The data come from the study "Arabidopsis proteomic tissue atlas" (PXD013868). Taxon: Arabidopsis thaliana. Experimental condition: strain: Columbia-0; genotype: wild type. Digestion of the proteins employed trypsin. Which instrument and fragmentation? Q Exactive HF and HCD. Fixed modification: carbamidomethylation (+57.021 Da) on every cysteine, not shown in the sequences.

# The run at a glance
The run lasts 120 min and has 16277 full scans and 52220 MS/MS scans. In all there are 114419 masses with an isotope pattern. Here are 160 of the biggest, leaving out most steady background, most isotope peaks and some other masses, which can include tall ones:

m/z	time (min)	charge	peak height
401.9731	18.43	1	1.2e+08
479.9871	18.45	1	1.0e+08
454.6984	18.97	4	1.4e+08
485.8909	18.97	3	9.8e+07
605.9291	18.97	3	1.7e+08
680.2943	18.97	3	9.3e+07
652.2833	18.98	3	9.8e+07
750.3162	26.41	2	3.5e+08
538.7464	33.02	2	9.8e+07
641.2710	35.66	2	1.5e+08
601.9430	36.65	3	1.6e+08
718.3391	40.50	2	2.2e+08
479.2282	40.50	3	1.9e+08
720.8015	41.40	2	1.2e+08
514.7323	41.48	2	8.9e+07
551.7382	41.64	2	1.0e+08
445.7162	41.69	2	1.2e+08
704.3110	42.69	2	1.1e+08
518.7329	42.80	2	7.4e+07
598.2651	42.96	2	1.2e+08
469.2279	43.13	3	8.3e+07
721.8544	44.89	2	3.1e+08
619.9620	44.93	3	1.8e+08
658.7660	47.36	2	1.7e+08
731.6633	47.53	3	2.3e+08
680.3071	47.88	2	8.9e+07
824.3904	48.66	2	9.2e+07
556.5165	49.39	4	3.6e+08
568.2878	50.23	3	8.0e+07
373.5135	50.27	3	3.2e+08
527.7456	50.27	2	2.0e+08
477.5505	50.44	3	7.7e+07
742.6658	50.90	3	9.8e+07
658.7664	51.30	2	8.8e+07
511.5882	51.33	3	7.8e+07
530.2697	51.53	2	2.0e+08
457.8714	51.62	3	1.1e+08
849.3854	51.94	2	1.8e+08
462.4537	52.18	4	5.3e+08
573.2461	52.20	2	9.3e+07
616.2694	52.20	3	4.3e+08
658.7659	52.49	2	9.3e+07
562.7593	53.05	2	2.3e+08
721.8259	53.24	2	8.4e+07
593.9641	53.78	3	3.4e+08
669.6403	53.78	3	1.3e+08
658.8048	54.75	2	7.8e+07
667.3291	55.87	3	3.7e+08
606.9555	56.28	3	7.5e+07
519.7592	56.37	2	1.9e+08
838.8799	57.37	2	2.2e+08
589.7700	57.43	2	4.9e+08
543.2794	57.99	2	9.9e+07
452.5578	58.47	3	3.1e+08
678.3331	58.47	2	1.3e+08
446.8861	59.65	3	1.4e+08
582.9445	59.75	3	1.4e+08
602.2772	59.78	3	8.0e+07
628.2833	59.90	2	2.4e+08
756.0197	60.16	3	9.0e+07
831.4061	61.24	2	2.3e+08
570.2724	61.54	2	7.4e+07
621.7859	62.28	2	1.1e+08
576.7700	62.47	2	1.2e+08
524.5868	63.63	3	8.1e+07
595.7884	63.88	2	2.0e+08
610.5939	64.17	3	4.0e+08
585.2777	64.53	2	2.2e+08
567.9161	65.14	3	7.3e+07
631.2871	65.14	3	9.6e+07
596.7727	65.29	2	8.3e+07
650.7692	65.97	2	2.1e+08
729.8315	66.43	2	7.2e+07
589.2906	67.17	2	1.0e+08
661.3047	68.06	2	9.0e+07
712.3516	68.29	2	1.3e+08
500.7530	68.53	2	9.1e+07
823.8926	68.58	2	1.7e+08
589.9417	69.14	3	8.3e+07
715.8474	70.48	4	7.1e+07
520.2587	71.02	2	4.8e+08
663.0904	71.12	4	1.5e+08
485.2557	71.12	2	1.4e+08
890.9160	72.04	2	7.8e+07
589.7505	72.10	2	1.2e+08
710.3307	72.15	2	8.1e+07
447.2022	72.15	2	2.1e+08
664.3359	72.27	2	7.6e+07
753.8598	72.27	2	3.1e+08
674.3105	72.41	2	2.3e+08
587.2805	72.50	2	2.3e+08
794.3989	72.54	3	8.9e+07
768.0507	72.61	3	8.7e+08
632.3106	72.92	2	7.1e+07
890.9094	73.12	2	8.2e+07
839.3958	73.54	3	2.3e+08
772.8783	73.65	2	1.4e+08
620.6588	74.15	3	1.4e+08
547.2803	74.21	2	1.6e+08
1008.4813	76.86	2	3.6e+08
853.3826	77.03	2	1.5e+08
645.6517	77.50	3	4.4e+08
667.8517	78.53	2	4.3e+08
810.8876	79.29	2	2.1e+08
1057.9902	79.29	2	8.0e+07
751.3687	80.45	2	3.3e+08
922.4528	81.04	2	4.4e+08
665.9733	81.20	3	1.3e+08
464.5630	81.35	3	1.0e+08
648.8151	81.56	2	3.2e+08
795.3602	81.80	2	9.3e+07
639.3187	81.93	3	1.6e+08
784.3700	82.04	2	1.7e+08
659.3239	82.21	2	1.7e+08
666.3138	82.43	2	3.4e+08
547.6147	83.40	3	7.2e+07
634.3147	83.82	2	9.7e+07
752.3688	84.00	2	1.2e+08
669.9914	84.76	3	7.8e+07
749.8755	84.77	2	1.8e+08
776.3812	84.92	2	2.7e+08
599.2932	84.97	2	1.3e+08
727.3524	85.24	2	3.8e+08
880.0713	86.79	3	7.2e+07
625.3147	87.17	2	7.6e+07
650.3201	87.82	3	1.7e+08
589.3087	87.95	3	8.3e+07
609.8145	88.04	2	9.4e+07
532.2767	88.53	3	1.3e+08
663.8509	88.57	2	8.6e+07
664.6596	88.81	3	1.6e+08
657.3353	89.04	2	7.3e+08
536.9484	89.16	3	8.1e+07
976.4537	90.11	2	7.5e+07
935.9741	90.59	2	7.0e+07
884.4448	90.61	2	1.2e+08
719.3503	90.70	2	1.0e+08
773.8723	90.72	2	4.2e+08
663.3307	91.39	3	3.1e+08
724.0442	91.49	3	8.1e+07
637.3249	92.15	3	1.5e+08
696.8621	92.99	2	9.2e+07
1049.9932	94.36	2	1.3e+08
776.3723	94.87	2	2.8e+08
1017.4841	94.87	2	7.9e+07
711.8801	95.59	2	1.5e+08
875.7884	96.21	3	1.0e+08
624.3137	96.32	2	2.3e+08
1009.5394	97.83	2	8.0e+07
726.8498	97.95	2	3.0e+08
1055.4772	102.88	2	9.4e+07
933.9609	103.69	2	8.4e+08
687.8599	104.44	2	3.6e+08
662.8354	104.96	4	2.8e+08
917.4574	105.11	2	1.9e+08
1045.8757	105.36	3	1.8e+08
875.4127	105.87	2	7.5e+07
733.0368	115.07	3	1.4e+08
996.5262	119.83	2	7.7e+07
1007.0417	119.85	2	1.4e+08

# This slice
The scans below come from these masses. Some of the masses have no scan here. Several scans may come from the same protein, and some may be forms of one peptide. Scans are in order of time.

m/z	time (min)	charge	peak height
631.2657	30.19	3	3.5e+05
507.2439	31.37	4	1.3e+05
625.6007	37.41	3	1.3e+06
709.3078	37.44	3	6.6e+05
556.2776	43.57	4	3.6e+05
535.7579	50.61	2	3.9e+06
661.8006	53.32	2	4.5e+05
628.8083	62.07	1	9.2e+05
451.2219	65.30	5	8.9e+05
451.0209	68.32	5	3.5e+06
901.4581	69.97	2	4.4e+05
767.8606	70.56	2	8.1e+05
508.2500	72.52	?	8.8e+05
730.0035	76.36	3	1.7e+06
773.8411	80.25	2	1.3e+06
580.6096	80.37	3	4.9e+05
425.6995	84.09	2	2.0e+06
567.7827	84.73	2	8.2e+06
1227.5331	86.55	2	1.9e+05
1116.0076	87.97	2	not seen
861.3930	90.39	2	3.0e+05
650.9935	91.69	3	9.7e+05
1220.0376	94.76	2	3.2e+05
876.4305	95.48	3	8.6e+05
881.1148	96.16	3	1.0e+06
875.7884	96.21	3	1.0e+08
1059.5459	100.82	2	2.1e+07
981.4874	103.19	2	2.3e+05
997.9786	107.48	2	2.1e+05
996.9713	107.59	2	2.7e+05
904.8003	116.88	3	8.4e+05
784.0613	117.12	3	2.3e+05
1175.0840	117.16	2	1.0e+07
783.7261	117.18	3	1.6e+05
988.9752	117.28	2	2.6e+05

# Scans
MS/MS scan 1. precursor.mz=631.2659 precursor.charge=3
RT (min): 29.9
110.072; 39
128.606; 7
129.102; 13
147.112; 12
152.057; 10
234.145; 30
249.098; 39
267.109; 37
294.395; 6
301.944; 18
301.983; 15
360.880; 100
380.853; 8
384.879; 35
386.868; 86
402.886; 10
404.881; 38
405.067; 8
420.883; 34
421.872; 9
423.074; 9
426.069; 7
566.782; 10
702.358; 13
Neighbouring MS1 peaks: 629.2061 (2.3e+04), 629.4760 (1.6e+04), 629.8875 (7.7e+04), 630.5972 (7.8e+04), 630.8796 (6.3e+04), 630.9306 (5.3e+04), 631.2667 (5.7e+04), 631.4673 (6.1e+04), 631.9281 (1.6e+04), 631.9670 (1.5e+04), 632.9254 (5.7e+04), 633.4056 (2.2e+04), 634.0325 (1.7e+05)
Peak identities:
147.112 → y1
234.145 → y2
702.358 → y6
267.109 → b2
129.102 → y1-H2O
249.098 → b2-H2O
110.072 → imm(H)
Sequence: EHM(ox)QYCADHPEEISK with an M+2 precursor (85%)

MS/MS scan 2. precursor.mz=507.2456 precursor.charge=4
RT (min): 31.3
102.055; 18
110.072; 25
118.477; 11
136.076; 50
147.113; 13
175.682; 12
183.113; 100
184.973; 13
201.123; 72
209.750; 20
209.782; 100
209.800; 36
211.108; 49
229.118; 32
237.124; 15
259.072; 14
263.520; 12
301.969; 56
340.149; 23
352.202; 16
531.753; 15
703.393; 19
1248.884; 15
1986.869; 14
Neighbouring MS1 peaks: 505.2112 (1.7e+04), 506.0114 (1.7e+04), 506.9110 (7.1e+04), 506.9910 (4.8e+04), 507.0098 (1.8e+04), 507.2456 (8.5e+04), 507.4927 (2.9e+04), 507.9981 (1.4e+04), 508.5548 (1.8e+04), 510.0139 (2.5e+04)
Peak identities: no assignments
Sequence: unidentified

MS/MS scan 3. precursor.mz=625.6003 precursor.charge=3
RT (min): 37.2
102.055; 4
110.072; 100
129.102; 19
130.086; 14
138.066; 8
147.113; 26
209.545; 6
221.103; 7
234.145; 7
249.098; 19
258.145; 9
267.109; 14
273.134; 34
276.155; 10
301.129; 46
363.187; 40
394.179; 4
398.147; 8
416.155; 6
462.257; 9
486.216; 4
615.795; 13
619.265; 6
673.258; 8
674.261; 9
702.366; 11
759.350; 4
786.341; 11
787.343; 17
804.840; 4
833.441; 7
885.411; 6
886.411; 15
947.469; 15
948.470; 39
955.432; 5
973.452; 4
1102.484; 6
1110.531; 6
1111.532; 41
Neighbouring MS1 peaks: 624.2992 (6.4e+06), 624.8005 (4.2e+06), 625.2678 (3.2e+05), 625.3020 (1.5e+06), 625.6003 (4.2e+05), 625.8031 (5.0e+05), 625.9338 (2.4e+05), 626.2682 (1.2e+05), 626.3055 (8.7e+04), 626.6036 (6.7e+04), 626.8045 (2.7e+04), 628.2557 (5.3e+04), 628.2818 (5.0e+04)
Peak identities:
147.113 → y1
234.145 → y2
702.366 → y6
267.109 → b2
398.147 → b3
129.102 → y1-H2O
130.086 → y1-NH3
249.098 → b2-H2O
102.055 → a1
619.265 → precursor-H2O³⁺
110.072 → imm(H)
Sequence: EHMQYCADHPEEISK with an M+1 precursor (85%)

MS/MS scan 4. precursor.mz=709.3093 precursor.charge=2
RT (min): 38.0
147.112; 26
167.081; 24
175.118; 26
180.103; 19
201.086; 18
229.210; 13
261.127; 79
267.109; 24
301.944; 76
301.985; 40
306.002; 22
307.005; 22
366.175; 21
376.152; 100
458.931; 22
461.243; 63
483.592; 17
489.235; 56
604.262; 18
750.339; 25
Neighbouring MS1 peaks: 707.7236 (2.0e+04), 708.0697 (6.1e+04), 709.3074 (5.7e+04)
Peak identities: no assignments
Sequence: no confident match

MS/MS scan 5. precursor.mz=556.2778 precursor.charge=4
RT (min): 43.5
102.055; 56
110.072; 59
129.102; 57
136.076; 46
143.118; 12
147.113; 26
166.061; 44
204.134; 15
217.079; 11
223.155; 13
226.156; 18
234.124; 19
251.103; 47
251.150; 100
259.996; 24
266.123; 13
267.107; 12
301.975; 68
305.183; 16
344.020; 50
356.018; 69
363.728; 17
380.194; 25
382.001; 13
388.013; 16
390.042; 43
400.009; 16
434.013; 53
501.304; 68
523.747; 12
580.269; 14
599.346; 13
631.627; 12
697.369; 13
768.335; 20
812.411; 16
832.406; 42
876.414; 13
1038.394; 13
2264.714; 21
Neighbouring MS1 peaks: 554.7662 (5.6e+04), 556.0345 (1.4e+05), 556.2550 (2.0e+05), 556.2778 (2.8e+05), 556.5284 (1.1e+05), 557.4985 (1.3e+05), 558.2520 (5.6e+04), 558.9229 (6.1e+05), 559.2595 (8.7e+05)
Peak identities:
147.113 → y1
204.134 → y2
305.183 → y3
501.304 → y5
363.728 → y7²⁺
599.346 → y10²⁺
251.150 → b2
380.194 → b3
580.269 → b5
129.102 → y1-H2O
812.411 → y14-H2O²⁺
223.155 → a2
102.055 → imm(E)
110.072 → imm(H)
Sequence: IHEAEEEADWREPKPVTGK with an M+1 precursor (99%)

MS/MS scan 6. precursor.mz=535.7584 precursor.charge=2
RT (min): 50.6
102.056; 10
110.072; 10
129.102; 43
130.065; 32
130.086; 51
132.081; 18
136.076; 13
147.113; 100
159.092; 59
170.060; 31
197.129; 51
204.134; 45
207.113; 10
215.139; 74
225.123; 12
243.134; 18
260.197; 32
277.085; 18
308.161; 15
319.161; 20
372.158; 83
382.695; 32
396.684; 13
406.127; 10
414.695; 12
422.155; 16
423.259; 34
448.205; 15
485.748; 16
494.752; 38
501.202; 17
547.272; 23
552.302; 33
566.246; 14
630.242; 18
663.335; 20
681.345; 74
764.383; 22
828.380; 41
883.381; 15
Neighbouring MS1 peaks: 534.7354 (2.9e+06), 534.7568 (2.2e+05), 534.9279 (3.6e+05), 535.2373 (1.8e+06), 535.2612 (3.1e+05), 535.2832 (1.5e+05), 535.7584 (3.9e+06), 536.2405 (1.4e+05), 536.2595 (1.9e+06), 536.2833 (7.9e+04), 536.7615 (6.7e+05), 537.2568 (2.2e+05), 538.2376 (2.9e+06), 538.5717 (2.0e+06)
Peak identities:
147.113 → y1
260.197 → y2
423.259 → y3
552.302 → y4
681.345 → y5
828.380 → y6
414.695 → y6²⁺
243.134 → b2
129.102 → y1-H2O
130.086 → y1-NH3
663.335 → y5-H2O
764.383 → y6-CH4SO
382.695 → y6-CH4SO²⁺
225.123 → b2-H2O
372.158 → b3-H2O
501.202 → b4-H2O
630.242 → b5-H2O
102.056 → a1
215.139 → a2
277.085 → internal-M(ox)E
406.127 → internal-M(ox)EE
422.155 → internal-EEY
136.076 → imm(Y)
Sequence: ELM(ox)EEYIK (99%)

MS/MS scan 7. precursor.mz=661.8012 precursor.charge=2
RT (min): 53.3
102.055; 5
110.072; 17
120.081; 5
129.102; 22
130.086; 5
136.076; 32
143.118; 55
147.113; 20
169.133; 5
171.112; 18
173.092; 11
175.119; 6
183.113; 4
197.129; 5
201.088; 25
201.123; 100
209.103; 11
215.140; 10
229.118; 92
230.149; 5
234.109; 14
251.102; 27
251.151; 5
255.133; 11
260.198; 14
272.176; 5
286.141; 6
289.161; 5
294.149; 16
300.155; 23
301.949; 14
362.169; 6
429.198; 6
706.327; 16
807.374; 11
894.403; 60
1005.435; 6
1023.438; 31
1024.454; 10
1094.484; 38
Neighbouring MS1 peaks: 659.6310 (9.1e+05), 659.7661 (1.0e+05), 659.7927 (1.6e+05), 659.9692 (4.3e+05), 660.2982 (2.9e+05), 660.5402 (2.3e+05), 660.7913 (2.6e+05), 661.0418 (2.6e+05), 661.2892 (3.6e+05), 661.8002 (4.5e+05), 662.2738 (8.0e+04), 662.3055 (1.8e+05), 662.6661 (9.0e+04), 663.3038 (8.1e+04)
Peak identities:
147.113 → y1
260.198 → y2
706.327 → y6
807.374 → y7
894.403 → y8
1023.438 → y9
1094.484 → y10
229.118 → b2
300.155 → b3
429.198 → b4
129.102 → y1-H2O
130.086 → y1-NH3
1005.435 → y9-H2O
201.123 → a2
173.092 → internal-AE-CO
201.088 → internal-AE
102.055 → imm(E)
Sequence: N(deam)LAESTTDDDLK (95%)

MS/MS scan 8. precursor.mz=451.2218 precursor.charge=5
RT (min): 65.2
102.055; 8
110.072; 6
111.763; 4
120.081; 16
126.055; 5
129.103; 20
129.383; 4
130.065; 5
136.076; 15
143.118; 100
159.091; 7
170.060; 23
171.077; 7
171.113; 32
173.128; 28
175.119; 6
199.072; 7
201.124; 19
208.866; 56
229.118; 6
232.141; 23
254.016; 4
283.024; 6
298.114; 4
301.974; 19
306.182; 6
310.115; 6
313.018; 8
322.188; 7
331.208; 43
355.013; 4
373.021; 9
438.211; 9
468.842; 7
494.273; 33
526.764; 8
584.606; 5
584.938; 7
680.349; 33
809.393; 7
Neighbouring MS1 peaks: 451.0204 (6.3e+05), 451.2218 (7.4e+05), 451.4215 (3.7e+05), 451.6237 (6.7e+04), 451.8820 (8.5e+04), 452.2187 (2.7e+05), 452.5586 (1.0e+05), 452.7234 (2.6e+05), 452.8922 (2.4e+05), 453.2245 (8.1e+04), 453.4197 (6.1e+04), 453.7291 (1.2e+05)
Peak identities:
175.119 → y1
232.141 → y2
331.208 → y3
494.273 → y4
680.349 → y5
526.764 → y8²⁺
584.606 → y14³⁺
171.113 → b2
809.393 → b8
143.118 → a2
173.128 → internal-SL-CO
201.124 → internal-SL
229.118 → internal-VE
310.115 → internal-N(deam)GH
438.211 → internal-N(deam)GHK
102.055 → imm(E)
110.072 → imm(H)
120.081 → imm(F)
136.076 → imm(Y)
159.091 → imm(W)
584.938 → y14³⁺ isotope
Sequence: AVESLN(deam)GHKFDDKEWYVGR with an M+1 precursor (90%)

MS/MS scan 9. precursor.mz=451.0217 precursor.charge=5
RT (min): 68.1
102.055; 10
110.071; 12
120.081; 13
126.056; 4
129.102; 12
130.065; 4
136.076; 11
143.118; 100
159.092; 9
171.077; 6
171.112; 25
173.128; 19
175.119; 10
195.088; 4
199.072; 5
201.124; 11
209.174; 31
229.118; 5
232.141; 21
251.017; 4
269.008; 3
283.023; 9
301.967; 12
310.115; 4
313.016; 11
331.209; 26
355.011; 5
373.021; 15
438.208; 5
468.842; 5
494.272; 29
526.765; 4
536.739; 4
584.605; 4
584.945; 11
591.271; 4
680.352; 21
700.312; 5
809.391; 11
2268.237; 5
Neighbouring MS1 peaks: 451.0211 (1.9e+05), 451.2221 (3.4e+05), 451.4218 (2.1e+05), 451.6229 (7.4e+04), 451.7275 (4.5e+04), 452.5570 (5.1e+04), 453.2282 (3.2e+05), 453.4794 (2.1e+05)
Peak identities:
175.119 → y1
232.141 → y2
331.209 → y3
494.272 → y4
680.352 → y5
526.765 → y8²⁺
584.605 → y14³⁺
171.112 → b2
809.391 → b8
143.118 → a2
173.128 → internal-SL-CO
195.088 → internal-GH
201.124 → internal-SL
229.118 → internal-VE
310.115 → internal-N(deam)GH
438.208 → internal-N(deam)GHK
102.055 → imm(E)
110.071 → imm(H)
120.081 → imm(F)
136.076 → imm(Y)
159.092 → imm(W)
Sequence: AVESLN(deam)GHKFDDKEWYVGR (80%)

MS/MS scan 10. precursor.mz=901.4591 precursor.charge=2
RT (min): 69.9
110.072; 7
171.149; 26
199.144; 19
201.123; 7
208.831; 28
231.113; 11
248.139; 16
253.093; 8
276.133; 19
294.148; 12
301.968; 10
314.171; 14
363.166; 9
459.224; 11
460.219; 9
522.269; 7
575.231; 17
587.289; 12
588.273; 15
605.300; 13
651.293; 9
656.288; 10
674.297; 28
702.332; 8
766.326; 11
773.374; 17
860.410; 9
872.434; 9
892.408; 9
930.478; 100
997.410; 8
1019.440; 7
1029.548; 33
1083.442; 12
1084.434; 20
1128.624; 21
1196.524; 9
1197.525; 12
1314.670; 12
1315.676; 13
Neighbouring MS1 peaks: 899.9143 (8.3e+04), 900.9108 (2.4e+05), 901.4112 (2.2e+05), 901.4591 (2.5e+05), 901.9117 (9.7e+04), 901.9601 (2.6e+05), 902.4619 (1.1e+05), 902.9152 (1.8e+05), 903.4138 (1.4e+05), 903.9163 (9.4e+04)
Peak identities:
930.478 → y8
1029.548 → y9
1128.624 → y10
1314.670 → y12
199.144 → b2
314.171 → b3
674.297 → b7
773.374 → b8
872.434 → b9
702.332 → y6-H2O
656.288 → b7-H2O
171.149 → a2
201.123 → internal-SI
1315.676 → y12 isotope
Sequence: VVN(deam)SSGEVVPLDEESIK (90%)

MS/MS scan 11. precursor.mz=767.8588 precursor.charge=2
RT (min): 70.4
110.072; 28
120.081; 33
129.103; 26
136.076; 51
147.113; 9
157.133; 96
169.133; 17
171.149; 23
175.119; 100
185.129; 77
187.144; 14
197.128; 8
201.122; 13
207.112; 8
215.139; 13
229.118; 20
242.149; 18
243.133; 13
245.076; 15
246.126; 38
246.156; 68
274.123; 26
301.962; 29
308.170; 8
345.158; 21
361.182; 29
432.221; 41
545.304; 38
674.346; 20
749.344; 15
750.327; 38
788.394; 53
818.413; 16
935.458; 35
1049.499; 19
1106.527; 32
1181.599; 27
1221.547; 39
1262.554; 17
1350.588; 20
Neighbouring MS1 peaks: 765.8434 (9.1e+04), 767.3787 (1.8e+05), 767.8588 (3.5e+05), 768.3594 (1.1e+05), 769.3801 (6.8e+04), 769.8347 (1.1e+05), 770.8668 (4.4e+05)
Peak identities:
175.119 → y1
246.156 → y2
361.182 → y3
432.221 → y4
545.304 → y5
674.346 → y6
788.394 → y7
935.458 → y8
1049.499 → y9
1106.527 → y10
1221.547 → y11
1350.588 → y12
185.129 → b2
157.133 → a2
215.139 → internal-LE-CO
243.133 → internal-LE
245.076 → internal-ED
120.081 → imm(F)
Sequence: ALEDGNFNELADAR (99%)

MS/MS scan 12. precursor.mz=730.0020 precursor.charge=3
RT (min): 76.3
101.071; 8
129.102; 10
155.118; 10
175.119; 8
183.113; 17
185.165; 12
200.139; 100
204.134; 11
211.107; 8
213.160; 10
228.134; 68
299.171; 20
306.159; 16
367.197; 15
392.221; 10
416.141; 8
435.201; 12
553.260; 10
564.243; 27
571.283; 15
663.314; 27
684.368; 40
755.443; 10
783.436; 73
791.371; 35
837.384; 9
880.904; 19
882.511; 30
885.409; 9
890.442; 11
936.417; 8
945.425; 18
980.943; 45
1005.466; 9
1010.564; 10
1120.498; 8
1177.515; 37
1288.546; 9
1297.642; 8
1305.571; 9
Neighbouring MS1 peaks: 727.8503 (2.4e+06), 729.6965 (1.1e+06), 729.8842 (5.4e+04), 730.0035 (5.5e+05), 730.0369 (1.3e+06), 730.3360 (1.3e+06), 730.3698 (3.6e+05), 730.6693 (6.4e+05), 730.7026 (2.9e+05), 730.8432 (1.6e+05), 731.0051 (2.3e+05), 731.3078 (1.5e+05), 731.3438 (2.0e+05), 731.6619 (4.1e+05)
Peak identities:
204.134 → y2
367.197 → y3
553.260 → y5
885.409 → y8
837.384 → y15²⁺
880.904 → y16²⁺
945.425 → y17²⁺
980.943 → y18²⁺
228.134 → b2
299.171 → b3
129.102 → y1-H2O
936.417 → y17-H2O²⁺
211.107 → b2-NH3
200.139 → a2
Sequence: NLAESTTDDDLKNAFGEYGK (90%)

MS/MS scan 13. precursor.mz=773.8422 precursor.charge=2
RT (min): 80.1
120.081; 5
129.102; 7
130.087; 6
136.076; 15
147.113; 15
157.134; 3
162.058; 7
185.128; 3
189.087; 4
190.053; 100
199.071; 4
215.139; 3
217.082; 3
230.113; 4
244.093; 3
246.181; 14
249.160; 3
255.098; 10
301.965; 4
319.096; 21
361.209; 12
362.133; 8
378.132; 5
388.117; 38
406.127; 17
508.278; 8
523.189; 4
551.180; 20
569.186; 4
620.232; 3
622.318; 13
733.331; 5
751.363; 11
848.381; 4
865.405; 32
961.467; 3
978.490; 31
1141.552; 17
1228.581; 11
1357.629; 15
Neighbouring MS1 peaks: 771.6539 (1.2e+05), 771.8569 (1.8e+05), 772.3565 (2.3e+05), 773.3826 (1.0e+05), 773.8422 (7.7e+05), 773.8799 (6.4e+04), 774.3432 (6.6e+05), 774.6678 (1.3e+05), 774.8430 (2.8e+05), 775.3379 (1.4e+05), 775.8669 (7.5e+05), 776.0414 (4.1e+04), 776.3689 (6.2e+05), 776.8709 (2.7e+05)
Peak identities:
147.113 → y1
246.181 → y2
361.209 → y3
508.278 → y4
622.318 → y5
751.363 → y6
865.405 → y7
978.490 → y8
1141.552 → y9
1228.581 → y10
1357.629 → y11
190.053 → b1
319.096 → b2
406.127 → b3
569.186 → b4
129.102 → y1-H2O
130.087 → y1-NH3
848.381 → y7-NH3
961.467 → y8-NH3
255.098 → b2-CH4SO
388.117 → b3-H2O
551.180 → b4-H2O
162.058 → a1
378.132 → a3
189.087 → internal-ES-CO
199.071 → internal-ES-H2O
217.082 → internal-ES
244.093 → internal-NE
120.081 → imm(F)
136.076 → imm(Y)
Sequence: (ac)-M(ox)ESYLNENFDVK (99%)

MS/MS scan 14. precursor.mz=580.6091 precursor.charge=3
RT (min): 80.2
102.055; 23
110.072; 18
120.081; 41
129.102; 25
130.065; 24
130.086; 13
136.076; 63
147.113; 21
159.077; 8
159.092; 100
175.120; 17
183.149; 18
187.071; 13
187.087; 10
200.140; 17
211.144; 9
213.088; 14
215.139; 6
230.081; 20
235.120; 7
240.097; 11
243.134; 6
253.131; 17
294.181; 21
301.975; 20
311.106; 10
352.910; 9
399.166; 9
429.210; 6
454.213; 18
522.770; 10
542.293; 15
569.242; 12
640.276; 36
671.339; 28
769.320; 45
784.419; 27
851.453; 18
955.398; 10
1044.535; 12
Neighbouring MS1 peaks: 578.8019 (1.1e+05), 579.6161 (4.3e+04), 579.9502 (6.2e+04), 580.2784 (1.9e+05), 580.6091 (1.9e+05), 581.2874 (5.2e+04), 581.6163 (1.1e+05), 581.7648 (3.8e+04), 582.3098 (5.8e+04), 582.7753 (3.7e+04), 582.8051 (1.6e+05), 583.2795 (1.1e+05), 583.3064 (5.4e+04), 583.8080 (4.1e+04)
Peak identities:
147.113 → y1
294.181 → y2
454.213 → y3
569.242 → y4
640.276 → y5
769.320 → y6
955.398 → y7
429.210 → b4
542.293 → b5
671.339 → b6
784.419 → b7
129.102 → y1-H2O
130.086 → y1-NH3
159.077 → internal-GE-CO
187.071 → internal-GE
215.139 → internal-EI-CO
243.134 → internal-EI
102.055 → imm(E)
120.081 → imm(F)
159.092 → imm(W)
Sequence: KNGEIELWEADCFK with an M+1 precursor (99%)

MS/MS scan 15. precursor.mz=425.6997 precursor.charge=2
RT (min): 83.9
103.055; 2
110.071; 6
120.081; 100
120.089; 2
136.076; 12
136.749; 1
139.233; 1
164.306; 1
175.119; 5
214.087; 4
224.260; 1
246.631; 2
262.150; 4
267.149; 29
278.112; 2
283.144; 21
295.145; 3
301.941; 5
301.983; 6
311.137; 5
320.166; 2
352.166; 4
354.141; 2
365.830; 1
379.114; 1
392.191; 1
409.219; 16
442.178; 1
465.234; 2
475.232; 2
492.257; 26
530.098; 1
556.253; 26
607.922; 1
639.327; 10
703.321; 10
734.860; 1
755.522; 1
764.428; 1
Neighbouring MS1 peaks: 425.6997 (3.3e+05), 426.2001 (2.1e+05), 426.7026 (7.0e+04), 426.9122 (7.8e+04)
Peak identities: no assignments
Sequence: no peptide assigned

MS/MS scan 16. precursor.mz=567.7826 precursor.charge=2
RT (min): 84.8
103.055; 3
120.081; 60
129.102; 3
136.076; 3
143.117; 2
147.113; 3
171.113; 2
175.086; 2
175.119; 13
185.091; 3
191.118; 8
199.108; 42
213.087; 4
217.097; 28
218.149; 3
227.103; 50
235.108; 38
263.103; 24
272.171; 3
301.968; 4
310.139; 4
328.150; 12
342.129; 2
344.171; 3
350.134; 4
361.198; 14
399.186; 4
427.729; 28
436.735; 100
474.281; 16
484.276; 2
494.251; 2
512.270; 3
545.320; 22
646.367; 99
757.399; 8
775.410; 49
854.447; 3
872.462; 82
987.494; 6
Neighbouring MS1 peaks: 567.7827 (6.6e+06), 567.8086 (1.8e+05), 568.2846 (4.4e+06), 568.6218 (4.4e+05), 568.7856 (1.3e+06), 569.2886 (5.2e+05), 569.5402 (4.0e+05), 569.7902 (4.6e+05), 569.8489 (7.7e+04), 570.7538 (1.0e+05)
Peak identities:
175.119 → y1
361.198 → y2
474.281 → y3
545.320 → y4
646.367 → y5
775.410 → y6
872.462 → y7
436.735 → y7²⁺
987.494 → y8
494.251 → y8²⁺
263.103 → b2
344.171 → y2-NH3
757.399 → y6-H2O
854.447 → y7-H2O
427.729 → y7-H2O²⁺
235.108 → a2
185.091 → internal-DP-CO
199.108 → internal-PE-CO
213.087 → internal-DP
227.103 → internal-PE
310.139 → internal-PET-H2O
328.150 → internal-PET
342.129 → internal-DPE
399.186 → internal-PETA
512.270 → internal-PETAL
120.081 → imm(F)
Sequence: FDPETALWR (99%)

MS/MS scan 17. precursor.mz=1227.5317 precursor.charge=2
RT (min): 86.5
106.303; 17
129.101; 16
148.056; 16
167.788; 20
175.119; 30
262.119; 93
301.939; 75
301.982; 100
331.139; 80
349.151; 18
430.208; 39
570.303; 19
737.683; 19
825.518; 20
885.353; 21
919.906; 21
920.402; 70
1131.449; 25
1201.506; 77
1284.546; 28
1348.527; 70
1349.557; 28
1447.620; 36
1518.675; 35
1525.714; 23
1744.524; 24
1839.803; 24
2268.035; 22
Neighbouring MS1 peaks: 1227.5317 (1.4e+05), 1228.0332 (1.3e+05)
Peak identities:
175.119 → y1
570.303 → y4
1201.506 → y10
1447.620 → y12
262.119 → b2
349.151 → b3
1284.546 → y11-CH4SO
331.139 → b3-H2O
430.208 → b4-H2O
Sequence: NFSVNSESAAVM(ox)ANDDTDTFFR (90%)

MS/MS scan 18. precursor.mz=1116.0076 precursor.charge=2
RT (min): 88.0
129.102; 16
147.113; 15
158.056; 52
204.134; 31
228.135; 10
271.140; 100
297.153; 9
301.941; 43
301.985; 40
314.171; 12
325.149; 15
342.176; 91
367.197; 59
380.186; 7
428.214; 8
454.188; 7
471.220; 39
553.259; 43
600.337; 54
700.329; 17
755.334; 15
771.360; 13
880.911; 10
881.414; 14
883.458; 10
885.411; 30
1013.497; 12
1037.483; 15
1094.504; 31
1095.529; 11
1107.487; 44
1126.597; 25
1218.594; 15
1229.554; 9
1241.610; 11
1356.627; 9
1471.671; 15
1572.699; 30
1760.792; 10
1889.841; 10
Relative to scan 12, the neutral mass is about 43.02 Da heavier. Shared peaks include scan 12's y2, y3, y5, y8 and y16²⁺.
Peak identities:
147.113 → y1
204.134 → y2
367.197 → y3
553.259 → y5
700.329 → y6
771.360 → y7
885.411 → y8
1013.497 → y9
1126.597 → y10
1241.610 → y11
1356.627 → y12
1471.671 → y13
1572.699 → y14
1760.792 → y16
880.911 → y16²⁺
1889.841 → y17
1037.483 → y19²⁺
158.056 → b1
271.140 → b2
342.176 → b3
471.220 → b4
129.102 → y1-H2O
325.149 → b3-NH3
454.188 → b4-NH3
1107.487 → precursor-NH3²⁺
314.171 → internal-LAE
881.414 → y16²⁺ isotope
Sequence: (carb)-NLAESTTDDDLKNAFGEYGK (90%)

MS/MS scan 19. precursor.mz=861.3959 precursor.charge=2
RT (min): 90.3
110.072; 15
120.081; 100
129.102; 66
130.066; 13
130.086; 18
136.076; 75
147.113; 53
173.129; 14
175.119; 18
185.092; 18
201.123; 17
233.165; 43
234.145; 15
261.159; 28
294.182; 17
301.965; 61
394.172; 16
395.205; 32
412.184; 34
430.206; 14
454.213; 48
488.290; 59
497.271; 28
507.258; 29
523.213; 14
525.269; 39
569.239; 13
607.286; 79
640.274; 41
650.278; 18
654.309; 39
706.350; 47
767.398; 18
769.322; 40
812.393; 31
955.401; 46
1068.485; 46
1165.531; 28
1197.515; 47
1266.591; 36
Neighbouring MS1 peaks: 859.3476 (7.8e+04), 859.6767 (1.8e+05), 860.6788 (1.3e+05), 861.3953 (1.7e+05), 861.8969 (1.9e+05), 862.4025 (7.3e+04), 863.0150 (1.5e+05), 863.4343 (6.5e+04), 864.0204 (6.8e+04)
Peak identities:
147.113 → y1
294.182 → y2
454.213 → y3
569.239 → y4
640.274 → y5
769.322 → y6
955.401 → y7
1068.485 → y8
1197.515 → y9
412.184 → b4
525.269 → b5
654.309 → b6
767.398 → b7
129.102 → y1-H2O
130.086 → y1-NH3
394.172 → b4-H2O
507.258 → b5-H2O
497.271 → a5
120.081 → imm(F)
Sequence: KN(-nh3)GEIELWEADCFK (70%)

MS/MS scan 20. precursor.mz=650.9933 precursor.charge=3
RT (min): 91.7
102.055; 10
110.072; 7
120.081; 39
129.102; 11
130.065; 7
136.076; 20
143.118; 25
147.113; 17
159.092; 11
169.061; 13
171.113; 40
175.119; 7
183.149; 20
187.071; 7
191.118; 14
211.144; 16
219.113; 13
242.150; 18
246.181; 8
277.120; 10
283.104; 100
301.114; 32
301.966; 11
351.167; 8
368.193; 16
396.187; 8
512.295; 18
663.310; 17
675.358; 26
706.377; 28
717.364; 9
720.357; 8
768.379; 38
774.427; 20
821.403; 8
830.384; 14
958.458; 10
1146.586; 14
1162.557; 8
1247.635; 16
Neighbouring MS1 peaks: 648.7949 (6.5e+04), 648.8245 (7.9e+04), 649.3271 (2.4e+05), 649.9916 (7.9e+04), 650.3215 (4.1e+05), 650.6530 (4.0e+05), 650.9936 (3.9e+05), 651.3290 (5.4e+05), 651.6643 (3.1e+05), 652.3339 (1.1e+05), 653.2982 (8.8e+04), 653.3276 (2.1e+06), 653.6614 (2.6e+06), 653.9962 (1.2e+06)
Peak identities:
175.119 → y1
512.295 → y4
675.358 → y5
774.427 → y6
1146.586 → y10
1247.635 → y11
717.364 → y12²⁺
171.113 → b2
242.150 → b3
143.118 → a2
102.055 → imm(E)
110.072 → imm(H)
120.081 → imm(F)
136.076 → imm(Y)
159.092 → imm(W)
Sequence: VAAFEWTGDSIVYSHLR (99%)

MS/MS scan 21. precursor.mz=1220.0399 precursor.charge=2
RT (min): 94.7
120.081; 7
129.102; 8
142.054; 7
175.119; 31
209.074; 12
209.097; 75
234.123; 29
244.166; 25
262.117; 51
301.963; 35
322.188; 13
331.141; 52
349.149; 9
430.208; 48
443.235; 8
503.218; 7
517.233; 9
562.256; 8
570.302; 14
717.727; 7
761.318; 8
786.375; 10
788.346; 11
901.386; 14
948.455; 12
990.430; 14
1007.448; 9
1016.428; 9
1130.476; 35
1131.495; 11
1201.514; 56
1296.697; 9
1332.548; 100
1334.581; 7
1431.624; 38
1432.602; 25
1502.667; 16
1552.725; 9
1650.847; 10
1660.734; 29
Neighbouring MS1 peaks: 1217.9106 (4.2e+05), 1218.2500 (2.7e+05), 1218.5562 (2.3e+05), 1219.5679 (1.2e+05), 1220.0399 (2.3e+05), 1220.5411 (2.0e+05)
Peak identities:
175.119 → y1
322.188 → y2
570.302 → y4
786.375 → y6
1016.428 → y8
1130.476 → y9
1201.514 → y10
1332.548 → y11
1431.624 → y12
1502.667 → y13
1660.734 → y15
262.117 → b2
349.149 → b3
562.256 → b5
1007.448 → b10
331.141 → b3-H2O
430.208 → b4-H2O
761.318 → b7-NH3
990.430 → b10-NH3
234.123 → a2
120.081 → imm(F)
Sequence: NFSVNSESAAVMANDDTDTFFR with an M+1 precursor (99%)

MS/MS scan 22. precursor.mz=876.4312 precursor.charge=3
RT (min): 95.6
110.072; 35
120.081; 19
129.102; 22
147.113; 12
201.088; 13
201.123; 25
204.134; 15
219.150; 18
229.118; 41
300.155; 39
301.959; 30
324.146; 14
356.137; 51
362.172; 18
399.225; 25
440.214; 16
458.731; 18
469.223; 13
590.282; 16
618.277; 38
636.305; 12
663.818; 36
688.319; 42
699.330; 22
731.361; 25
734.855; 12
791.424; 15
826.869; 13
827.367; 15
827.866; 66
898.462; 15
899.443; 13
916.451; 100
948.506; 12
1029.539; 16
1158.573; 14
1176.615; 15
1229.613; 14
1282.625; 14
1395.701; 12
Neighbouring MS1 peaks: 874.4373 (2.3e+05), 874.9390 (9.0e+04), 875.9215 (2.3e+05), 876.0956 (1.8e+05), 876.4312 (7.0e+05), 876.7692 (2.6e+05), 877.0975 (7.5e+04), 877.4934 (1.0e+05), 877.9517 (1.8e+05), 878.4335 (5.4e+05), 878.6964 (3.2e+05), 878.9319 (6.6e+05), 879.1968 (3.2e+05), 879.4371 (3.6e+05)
Peak identities:
147.113 → y1
204.134 → y2
916.451 → y9
458.731 → y9²⁺
1029.539 → y10
1158.573 → y11
1229.613 → y12
688.319 → b6
898.462 → b8
663.818 → b13²⁺
699.330 → b14²⁺
734.855 → b15²⁺
129.102 → y1-H2O
899.443 → y9-NH3
1282.625 → y13-H2O
324.146 → b3-H2O
201.088 → internal-AE
440.214 → internal-PLGGD
110.072 → imm(H)
120.081 → imm(F)
Sequence: HFGQFAPLGGDQAAAELPGDWVSAGK with an M+1 precursor (90%)

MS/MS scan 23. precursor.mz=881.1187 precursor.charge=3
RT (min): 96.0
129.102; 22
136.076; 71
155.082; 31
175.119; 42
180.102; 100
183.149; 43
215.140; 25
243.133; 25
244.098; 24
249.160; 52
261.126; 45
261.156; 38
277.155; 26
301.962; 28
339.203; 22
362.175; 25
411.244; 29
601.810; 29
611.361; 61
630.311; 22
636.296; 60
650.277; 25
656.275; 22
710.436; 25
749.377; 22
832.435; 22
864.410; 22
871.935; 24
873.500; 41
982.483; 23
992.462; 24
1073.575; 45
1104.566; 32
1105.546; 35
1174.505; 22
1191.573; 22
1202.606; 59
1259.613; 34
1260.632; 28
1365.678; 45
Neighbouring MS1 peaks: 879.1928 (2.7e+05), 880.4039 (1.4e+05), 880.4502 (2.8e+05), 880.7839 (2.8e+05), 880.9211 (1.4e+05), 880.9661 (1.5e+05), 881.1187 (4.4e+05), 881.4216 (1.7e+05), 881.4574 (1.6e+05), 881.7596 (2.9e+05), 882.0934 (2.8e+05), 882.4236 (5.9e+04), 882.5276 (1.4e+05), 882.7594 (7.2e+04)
Peak identities: no assignments
Sequence: no confident match

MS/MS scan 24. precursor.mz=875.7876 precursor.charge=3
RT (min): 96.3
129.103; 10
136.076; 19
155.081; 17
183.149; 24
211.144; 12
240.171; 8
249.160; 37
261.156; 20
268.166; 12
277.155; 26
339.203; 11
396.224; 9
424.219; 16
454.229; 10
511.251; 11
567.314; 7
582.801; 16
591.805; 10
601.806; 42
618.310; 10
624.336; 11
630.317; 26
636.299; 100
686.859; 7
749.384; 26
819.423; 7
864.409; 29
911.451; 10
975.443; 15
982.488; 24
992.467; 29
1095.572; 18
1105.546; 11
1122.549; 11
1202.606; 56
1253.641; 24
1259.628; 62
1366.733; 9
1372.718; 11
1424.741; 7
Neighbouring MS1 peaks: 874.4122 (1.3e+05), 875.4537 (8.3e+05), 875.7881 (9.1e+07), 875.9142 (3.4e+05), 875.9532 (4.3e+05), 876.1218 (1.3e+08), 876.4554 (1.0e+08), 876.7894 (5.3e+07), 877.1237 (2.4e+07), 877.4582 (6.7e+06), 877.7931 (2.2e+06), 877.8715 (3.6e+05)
Peak identities:
261.156 → y2
424.219 → y3
636.299 → y5
749.384 → y6
864.409 → y7
992.467 → y8
1105.546 → y9
1202.606 → y10
601.806 → y10²⁺
1259.628 → y11
630.317 → y11²⁺
1372.718 → y12
686.859 → y12²⁺
277.155 → b2
911.451 → b7
982.488 → b8
1095.572 → b9
591.805 → b10²⁺
1253.641 → b11
1366.733 → b12
129.103 → y1-H2O
975.443 → y8-NH3
582.801 → b10-H2O²⁺
249.160 → a2
155.081 → internal-GP
183.149 → internal-PI-CO
211.144 → internal-PI
268.166 → internal-IGP
339.203 → internal-PIQ
396.224 → internal-GPIQ
454.229 → internal-PIQD
567.314 → internal-PIQDL
136.076 → imm(Y)
Sequence: YIYDKDIAISAIGPIQDLPDYNK (99%)

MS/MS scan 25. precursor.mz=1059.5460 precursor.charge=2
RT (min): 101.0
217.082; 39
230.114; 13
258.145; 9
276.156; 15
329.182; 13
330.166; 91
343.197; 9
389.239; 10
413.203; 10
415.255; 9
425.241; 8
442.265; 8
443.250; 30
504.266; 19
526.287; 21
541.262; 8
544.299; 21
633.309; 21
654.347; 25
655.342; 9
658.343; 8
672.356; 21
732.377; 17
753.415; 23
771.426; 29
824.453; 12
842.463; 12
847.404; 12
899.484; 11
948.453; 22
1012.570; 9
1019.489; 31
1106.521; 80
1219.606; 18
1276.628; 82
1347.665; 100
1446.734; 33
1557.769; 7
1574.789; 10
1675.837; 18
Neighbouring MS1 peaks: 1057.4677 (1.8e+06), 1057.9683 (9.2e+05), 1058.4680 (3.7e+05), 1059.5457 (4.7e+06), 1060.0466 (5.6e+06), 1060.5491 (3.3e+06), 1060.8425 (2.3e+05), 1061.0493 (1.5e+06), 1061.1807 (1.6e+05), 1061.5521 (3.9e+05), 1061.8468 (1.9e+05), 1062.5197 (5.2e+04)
Peak identities:
276.156 → y2
389.239 → y3
504.266 → y4
633.309 → y5
732.377 → y6
847.404 → y7
948.453 → y8
1019.489 → y9
1106.521 → y10
1219.606 → y11
1276.628 → y12
1347.665 → y13
1446.734 → y14
1574.789 → y15
1675.837 → y16
217.082 → b2
330.166 → b3
443.250 → b4
544.299 → b5
672.356 → b6
771.426 → b7
842.463 → b8
899.484 → b9
1012.570 → b10
258.145 → y2-H2O
1557.769 → y15-NH3
425.241 → b4-H2O
526.287 → b5-H2O
654.347 → b6-H2O
753.415 → b7-H2O
824.453 → b8-H2O
415.255 → a4
230.114 → internal-TQ
329.182 → internal-TQV
343.197 → internal-LTQ
442.265 → internal-LTQV
Sequence: SELLTQVAGLSATDVEDIEK (99%)

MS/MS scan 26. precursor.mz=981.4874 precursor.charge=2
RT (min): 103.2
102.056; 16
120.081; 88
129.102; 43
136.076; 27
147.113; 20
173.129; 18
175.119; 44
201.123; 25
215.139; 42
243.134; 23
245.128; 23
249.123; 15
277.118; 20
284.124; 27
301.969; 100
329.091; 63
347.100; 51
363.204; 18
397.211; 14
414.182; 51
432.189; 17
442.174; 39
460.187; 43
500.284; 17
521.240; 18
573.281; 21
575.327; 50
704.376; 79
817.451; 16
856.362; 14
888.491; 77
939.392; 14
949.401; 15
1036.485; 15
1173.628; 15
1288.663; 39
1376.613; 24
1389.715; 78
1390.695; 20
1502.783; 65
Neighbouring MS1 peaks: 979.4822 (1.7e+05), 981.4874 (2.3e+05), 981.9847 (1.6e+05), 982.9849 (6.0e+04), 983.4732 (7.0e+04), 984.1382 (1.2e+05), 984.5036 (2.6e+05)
Peak identities:
175.119 → y1
575.327 → y5
704.376 → y6
817.451 → y7
888.491 → y8
1173.628 → y11
1288.663 → y12
1389.715 → y13
1502.783 → y14
347.100 → b3
460.187 → b4
573.281 → b5
329.091 → b3-H2O
442.174 → b4-H2O
102.056 → a1
432.189 → a4
215.139 → internal-LT
243.134 → internal-IE
284.124 → internal-EGP
397.211 → internal-IEGP
120.081 → imm(F)
Sequence: ECGILTDDGIAIEGPVFR (99%)

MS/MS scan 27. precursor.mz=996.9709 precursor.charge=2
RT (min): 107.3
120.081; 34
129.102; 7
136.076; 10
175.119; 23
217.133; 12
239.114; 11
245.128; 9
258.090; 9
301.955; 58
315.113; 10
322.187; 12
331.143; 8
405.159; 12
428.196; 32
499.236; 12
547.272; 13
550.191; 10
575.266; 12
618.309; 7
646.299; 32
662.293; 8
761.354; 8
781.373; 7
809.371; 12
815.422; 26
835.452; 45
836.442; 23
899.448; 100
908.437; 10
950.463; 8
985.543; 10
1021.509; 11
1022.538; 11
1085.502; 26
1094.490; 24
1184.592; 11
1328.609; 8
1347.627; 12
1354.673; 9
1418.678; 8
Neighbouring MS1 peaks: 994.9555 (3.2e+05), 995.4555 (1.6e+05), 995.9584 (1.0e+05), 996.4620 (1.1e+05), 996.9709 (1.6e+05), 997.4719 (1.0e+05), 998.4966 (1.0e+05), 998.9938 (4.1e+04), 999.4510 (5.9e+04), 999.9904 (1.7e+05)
Peak identities:
175.119 → y1
322.187 → y2
899.448 → y7
1085.502 → y9
1184.592 → y10
1347.627 → y11
1418.678 → y12
245.128 → b2
405.159 → b3
575.266 → b5
646.299 → b6
809.371 → b7
908.437 → b8
1094.490 → b10
835.452 → y7-CH4SO
1021.509 → y9-CH4SO
1354.673 → y12-CH4SO
217.133 → a2
547.272 → a5
618.309 → a6
781.373 → a7
258.090 → internal-PC
315.113 → internal-PCG
331.143 → internal-CGL
428.196 → internal-PCGL
499.236 → internal-PCGLA
662.293 → internal-PCGLAY
120.081 → imm(F)
136.076 → imm(Y)
Sequence: FPCGLAYVADPGYM(ox)LFR (98%)

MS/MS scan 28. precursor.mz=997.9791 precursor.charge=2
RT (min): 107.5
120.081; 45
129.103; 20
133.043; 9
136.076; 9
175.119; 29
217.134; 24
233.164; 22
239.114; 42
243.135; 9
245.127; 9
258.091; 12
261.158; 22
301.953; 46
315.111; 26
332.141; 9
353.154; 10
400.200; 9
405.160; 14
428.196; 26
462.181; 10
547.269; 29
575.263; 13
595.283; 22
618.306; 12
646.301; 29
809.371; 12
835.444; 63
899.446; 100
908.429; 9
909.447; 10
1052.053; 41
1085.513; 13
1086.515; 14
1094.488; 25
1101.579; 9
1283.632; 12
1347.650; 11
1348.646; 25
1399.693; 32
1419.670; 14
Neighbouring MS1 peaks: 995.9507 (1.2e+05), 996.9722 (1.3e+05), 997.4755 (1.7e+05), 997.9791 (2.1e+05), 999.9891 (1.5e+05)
Peak identities:
175.119 → y1
899.446 → y7
1085.513 → y9
1347.650 → y11
245.127 → b2
405.160 → b3
462.181 → b4
575.263 → b5
646.301 → b6
809.371 → b7
908.429 → b8
1094.488 → b10
835.444 → y7-CH4SO
217.134 → a2
547.269 → a5
618.306 → a6
315.111 → internal-PCG
428.196 → internal-PCGL
120.081 → imm(F)
133.043 → imm(C(cam))
136.076 → imm(Y)
1086.515 → y9 isotope
1348.646 → y11 isotope
Sequence: FPCGLAYVADPGYM(ox)LFR with an M+2 precursor (90%)

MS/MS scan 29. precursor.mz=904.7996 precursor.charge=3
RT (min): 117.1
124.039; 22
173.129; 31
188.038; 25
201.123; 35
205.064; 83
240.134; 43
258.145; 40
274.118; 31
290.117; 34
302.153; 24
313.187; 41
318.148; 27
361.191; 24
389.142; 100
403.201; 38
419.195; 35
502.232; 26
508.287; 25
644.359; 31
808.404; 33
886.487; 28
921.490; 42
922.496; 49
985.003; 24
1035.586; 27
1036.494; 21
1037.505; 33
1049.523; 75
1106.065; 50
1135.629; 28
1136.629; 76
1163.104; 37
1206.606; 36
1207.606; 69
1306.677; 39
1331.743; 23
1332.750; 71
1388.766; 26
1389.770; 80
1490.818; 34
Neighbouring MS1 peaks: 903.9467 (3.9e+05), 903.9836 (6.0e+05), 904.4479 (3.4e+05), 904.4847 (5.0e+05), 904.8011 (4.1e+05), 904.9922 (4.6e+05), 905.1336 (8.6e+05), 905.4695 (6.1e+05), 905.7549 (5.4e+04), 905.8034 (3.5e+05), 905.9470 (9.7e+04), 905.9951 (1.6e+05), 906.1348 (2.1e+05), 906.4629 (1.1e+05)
Peak identities:
644.359 → y6
886.487 → y8
1136.629 → y10
985.003 → y17²⁺
1049.523 → y18²⁺
1106.065 → y19²⁺
201.123 → b2
258.145 → b3
240.134 → b3-H2O
173.129 → a2
290.117 → internal-TGM
302.153 → internal-GML
403.201 → internal-TGML
Sequence: VTGMLLEM(ox)DQTEVLHLLESPEALK (90%)
Looks chimeric with: GM(ox)LTGPVTILNWSFVR, charge 2, m/z 903.99; its peaks: b2 205.064, b3 318.148, b4 419.195, y4 508.287, y6 808.404, y7 921.490, y9 1135.629, y11 1331.743, y12 1388.766

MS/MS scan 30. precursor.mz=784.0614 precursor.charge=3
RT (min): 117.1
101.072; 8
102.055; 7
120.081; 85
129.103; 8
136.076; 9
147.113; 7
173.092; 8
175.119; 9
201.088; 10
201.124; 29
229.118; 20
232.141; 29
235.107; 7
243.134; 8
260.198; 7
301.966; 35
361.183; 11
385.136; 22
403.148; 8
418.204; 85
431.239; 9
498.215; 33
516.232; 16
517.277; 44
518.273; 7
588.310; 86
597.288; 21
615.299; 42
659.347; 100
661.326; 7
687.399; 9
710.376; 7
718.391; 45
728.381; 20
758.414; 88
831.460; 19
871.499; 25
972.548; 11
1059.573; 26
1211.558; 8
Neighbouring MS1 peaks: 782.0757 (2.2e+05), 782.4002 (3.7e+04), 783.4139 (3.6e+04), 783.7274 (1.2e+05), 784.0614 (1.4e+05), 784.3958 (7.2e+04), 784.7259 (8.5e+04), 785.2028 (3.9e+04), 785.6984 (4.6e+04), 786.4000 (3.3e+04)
Peak identities:
175.119 → y1
232.141 → y2
361.183 → y3
418.204 → y4
517.277 → y5
588.310 → y6
659.347 → y7
758.414 → y8
871.499 → y9
972.548 → y10
1059.573 → y11
201.088 → b2
403.148 → b4
516.232 → b5
615.299 → b6
728.381 → b7
385.136 → b4-H2O
498.215 → b5-H2O
597.288 → b6-H2O
710.376 → b7-H2O
102.055 → a1
173.092 → a2
201.124 → internal-DL-CO
229.118 → internal-DL
235.107 → internal-FS
120.081 → imm(F)
Sequence: EASDLVLADDNFSTIVAAVGEGR with an M+1 precursor (98%)

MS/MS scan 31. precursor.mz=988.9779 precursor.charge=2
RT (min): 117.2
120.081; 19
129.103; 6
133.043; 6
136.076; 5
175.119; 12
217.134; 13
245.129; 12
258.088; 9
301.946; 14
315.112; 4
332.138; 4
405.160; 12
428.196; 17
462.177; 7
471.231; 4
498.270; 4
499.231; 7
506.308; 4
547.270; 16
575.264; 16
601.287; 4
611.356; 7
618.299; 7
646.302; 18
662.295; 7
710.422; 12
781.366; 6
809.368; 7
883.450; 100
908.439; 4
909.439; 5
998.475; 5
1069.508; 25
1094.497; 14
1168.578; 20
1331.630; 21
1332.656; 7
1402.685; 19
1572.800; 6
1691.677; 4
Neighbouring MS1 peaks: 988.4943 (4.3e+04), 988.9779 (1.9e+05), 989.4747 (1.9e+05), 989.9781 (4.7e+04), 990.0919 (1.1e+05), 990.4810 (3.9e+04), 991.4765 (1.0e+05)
Relative to scan 27, the neutral mass is about 15.99 Da lighter. Recurring here: that scan's b2, b3, b5, b6, b7, b8, b10 and y1. Shifted by that mass: that scan's y7 to 883.450, y9 to 1069.508, y11 to 1331.630, y12 to 1402.685.
Peak identities:
175.119 → y1
883.450 → y7
998.475 → y8
1069.508 → y9
1168.578 → y10
1331.630 → y11
1402.685 → y12
1572.800 → y14
245.129 → b2
405.160 → b3
462.177 → b4
575.264 → b5
646.302 → b6
809.368 → b7
908.439 → b8
1094.497 → b10
217.134 → a2
547.270 → a5
781.366 → a7
315.112 → internal-PCG
428.196 → internal-PCGL
499.231 → internal-PCGLA
662.295 → internal-PCGLAY
120.081 → imm(F)
133.043 → imm(C(cam))
136.076 → imm(Y)
Sequence: FPCGLAYVADPGYMLFR (98%)

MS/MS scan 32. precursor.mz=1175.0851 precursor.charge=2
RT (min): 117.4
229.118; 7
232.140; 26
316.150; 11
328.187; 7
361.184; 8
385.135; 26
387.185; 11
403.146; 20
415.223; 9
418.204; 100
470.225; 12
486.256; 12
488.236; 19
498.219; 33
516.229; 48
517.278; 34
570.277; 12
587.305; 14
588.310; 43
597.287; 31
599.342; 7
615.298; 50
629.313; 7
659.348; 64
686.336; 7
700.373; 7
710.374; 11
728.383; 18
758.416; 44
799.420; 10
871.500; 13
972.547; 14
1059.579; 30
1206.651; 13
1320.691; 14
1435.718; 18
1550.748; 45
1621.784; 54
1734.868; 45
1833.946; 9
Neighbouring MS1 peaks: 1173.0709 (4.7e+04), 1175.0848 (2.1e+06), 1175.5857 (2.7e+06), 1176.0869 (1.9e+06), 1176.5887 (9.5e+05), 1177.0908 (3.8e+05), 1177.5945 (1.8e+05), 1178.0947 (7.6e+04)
Peak identities:
232.140 → y2
361.184 → y3
418.204 → y4
517.278 → y5
588.310 → y6
659.348 → y7
758.416 → y8
871.500 → y9
972.547 → y10
1059.579 → y11
1206.651 → y12
1320.691 → y13
1435.718 → y14
1550.748 → y15
1621.784 → y16
1734.868 → y17
1833.946 → y18
403.146 → b4
516.229 → b5
615.298 → b6
728.383 → b7
799.420 → b8
385.135 → b4-H2O
498.219 → b5-H2O
597.287 → b6-H2O
710.374 → b7-H2O
488.236 → a5
587.305 → a6
229.118 → internal-DL
316.150 → internal-SDL
328.187 → internal-DLV
387.185 → internal-ASDL
Sequence: EASDLVLADDNFSTIVAAVGEGR (99%)

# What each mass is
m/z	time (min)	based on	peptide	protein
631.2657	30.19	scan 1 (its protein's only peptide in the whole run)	EHM(ox)QYCADHPEEISK with an M+2 precursor	VAMP726 (rests on one peptide)
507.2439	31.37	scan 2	unknown	-
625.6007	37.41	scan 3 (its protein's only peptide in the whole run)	EHMQYCADHPEEISK with an M+1 precursor	VAMP726 (rests on one peptide)
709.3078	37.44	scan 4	unknown	-
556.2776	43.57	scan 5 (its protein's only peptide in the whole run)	IHEAEEEADWREPKPVTGK with an M+1 precursor	PROP1-like PPR domain-containing protein (A0A654ECT9) (rests on one peptide)
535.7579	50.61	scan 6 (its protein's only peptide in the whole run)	ELM(ox)EEYIK	2ODDC23.1 (or a close relative) (rests on one peptide)
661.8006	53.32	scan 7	N(deam)LAESTTDDDLK	PAB2
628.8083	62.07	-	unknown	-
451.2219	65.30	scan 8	AVESLN(deam)GHKFDDKEWYVGR with an M+1 precursor	PAB2
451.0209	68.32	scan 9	AVESLN(deam)GHKFDDKEWYVGR (uncertain)	PAB2, if the peptide is right
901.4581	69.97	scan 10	VVN(deam)SSGEVVPLDEESIK	ACA2
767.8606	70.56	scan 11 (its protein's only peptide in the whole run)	ALEDGNFNELADAR	PERK4 (rests on one peptide)
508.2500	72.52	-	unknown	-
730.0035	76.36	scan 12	NLAESTTDDDLKNAFGEYGK	PAB2
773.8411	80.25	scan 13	(ac)-M(ox)ESYLNENFDVK	ACA2
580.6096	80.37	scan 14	KNGEIELWEADCFK with an M+1 precursor	NDB1
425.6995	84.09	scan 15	unknown	-
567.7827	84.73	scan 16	FDPETALWR	DEGP7
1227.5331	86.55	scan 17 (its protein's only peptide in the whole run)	NFSVNSESAAVM(ox)ANDDTDTFFR	Myosin-4 protein (DUF641) (O22146) (rests on one peptide)
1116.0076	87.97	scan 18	(carb)-NLAESTTDDDLKNAFGEYGK	PAB2
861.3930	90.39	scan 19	KN(-nh3)GEIELWEADCFK (uncertain)	NDB1, if the peptide is right
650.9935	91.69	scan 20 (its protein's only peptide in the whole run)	VAAFEWTGDSIVYSHLR	RFS1 (rests on one peptide)
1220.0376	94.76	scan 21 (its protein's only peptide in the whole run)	NFSVNSESAAVMANDDTDTFFR with an M+1 precursor	Myosin-4 protein (DUF641) (O22146) (rests on one peptide)
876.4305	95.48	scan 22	HFGQFAPLGGDQAAAELPGDWVSAGK with an M+1 precursor	NDB1
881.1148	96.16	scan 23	unknown	-
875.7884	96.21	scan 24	YIYDKDIAISAIGPIQDLPDYNK	MPPbeta
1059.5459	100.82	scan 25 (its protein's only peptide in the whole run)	SELLTQVAGLSATDVEDIEK	Regulator of telomere elongation helicase 1 homolog (A0A7G2EA80) (rests on one peptide)
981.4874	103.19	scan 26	ECGILTDDGIAIEGPVFR	ACA2 (or a close relative)
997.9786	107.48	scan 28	FPCGLAYVADPGYM(ox)LFR with an M+2 precursor	DEGP7
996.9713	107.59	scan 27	FPCGLAYVADPGYM(ox)LFR	DEGP7
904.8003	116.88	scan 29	VTGMLLEM(ox)DQTEVLHLLESPEALK	PAB2 (or a close relative)
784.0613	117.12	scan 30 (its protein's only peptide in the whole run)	EASDLVLADDNFSTIVAAVGEGR with an M+1 precursor	ECA4 (rests on one peptide)
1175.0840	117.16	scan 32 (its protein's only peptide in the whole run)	EASDLVLADDNFSTIVAAVGEGR	ECA4 (rests on one peptide)
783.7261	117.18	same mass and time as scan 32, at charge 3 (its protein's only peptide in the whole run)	EASDLVLADDNFSTIVAAVGEGR	ECA4 (rests on one peptide)
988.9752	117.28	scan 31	FPCGLAYVADPGYMLFR	DEGP7

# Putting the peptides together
- Scans 7, 8, 12, 18 and 29: 4 peptides of Polyadenylate-binding protein 2 (PAB2, P42731). These scans cover residues 221-240, 271-289 and 578-601 of its 629 residues. 1 of the peptides could also come from a close relative. Scan 9 may belong here too.
- Scans 10, 13 and 26: 3 peptides of Calcium-transporting ATPase 2, plasma membrane-type (ACA2, O81108). These scans cover residues 1-12, 591-607 and 693-710 of its 1014 residues. 1 of the peptides could also come from a close relative.
- Scans 14 and 22: 2 peptides of External alternative NAD(P)H-ubiquinone oxidoreductase B1, mitochondrial (NDB1, Q1JPL4). These scans cover residues 114-127 and 506-531 of its 571 residues. Scan 19 may belong here too.
- Scans 16, 27, 28 and 31: 2 peptides of Protease Do-like 7 (DEGP7, Q8RY22). These scans cover residues 400-416 and 1081-1089 of its 1097 residues.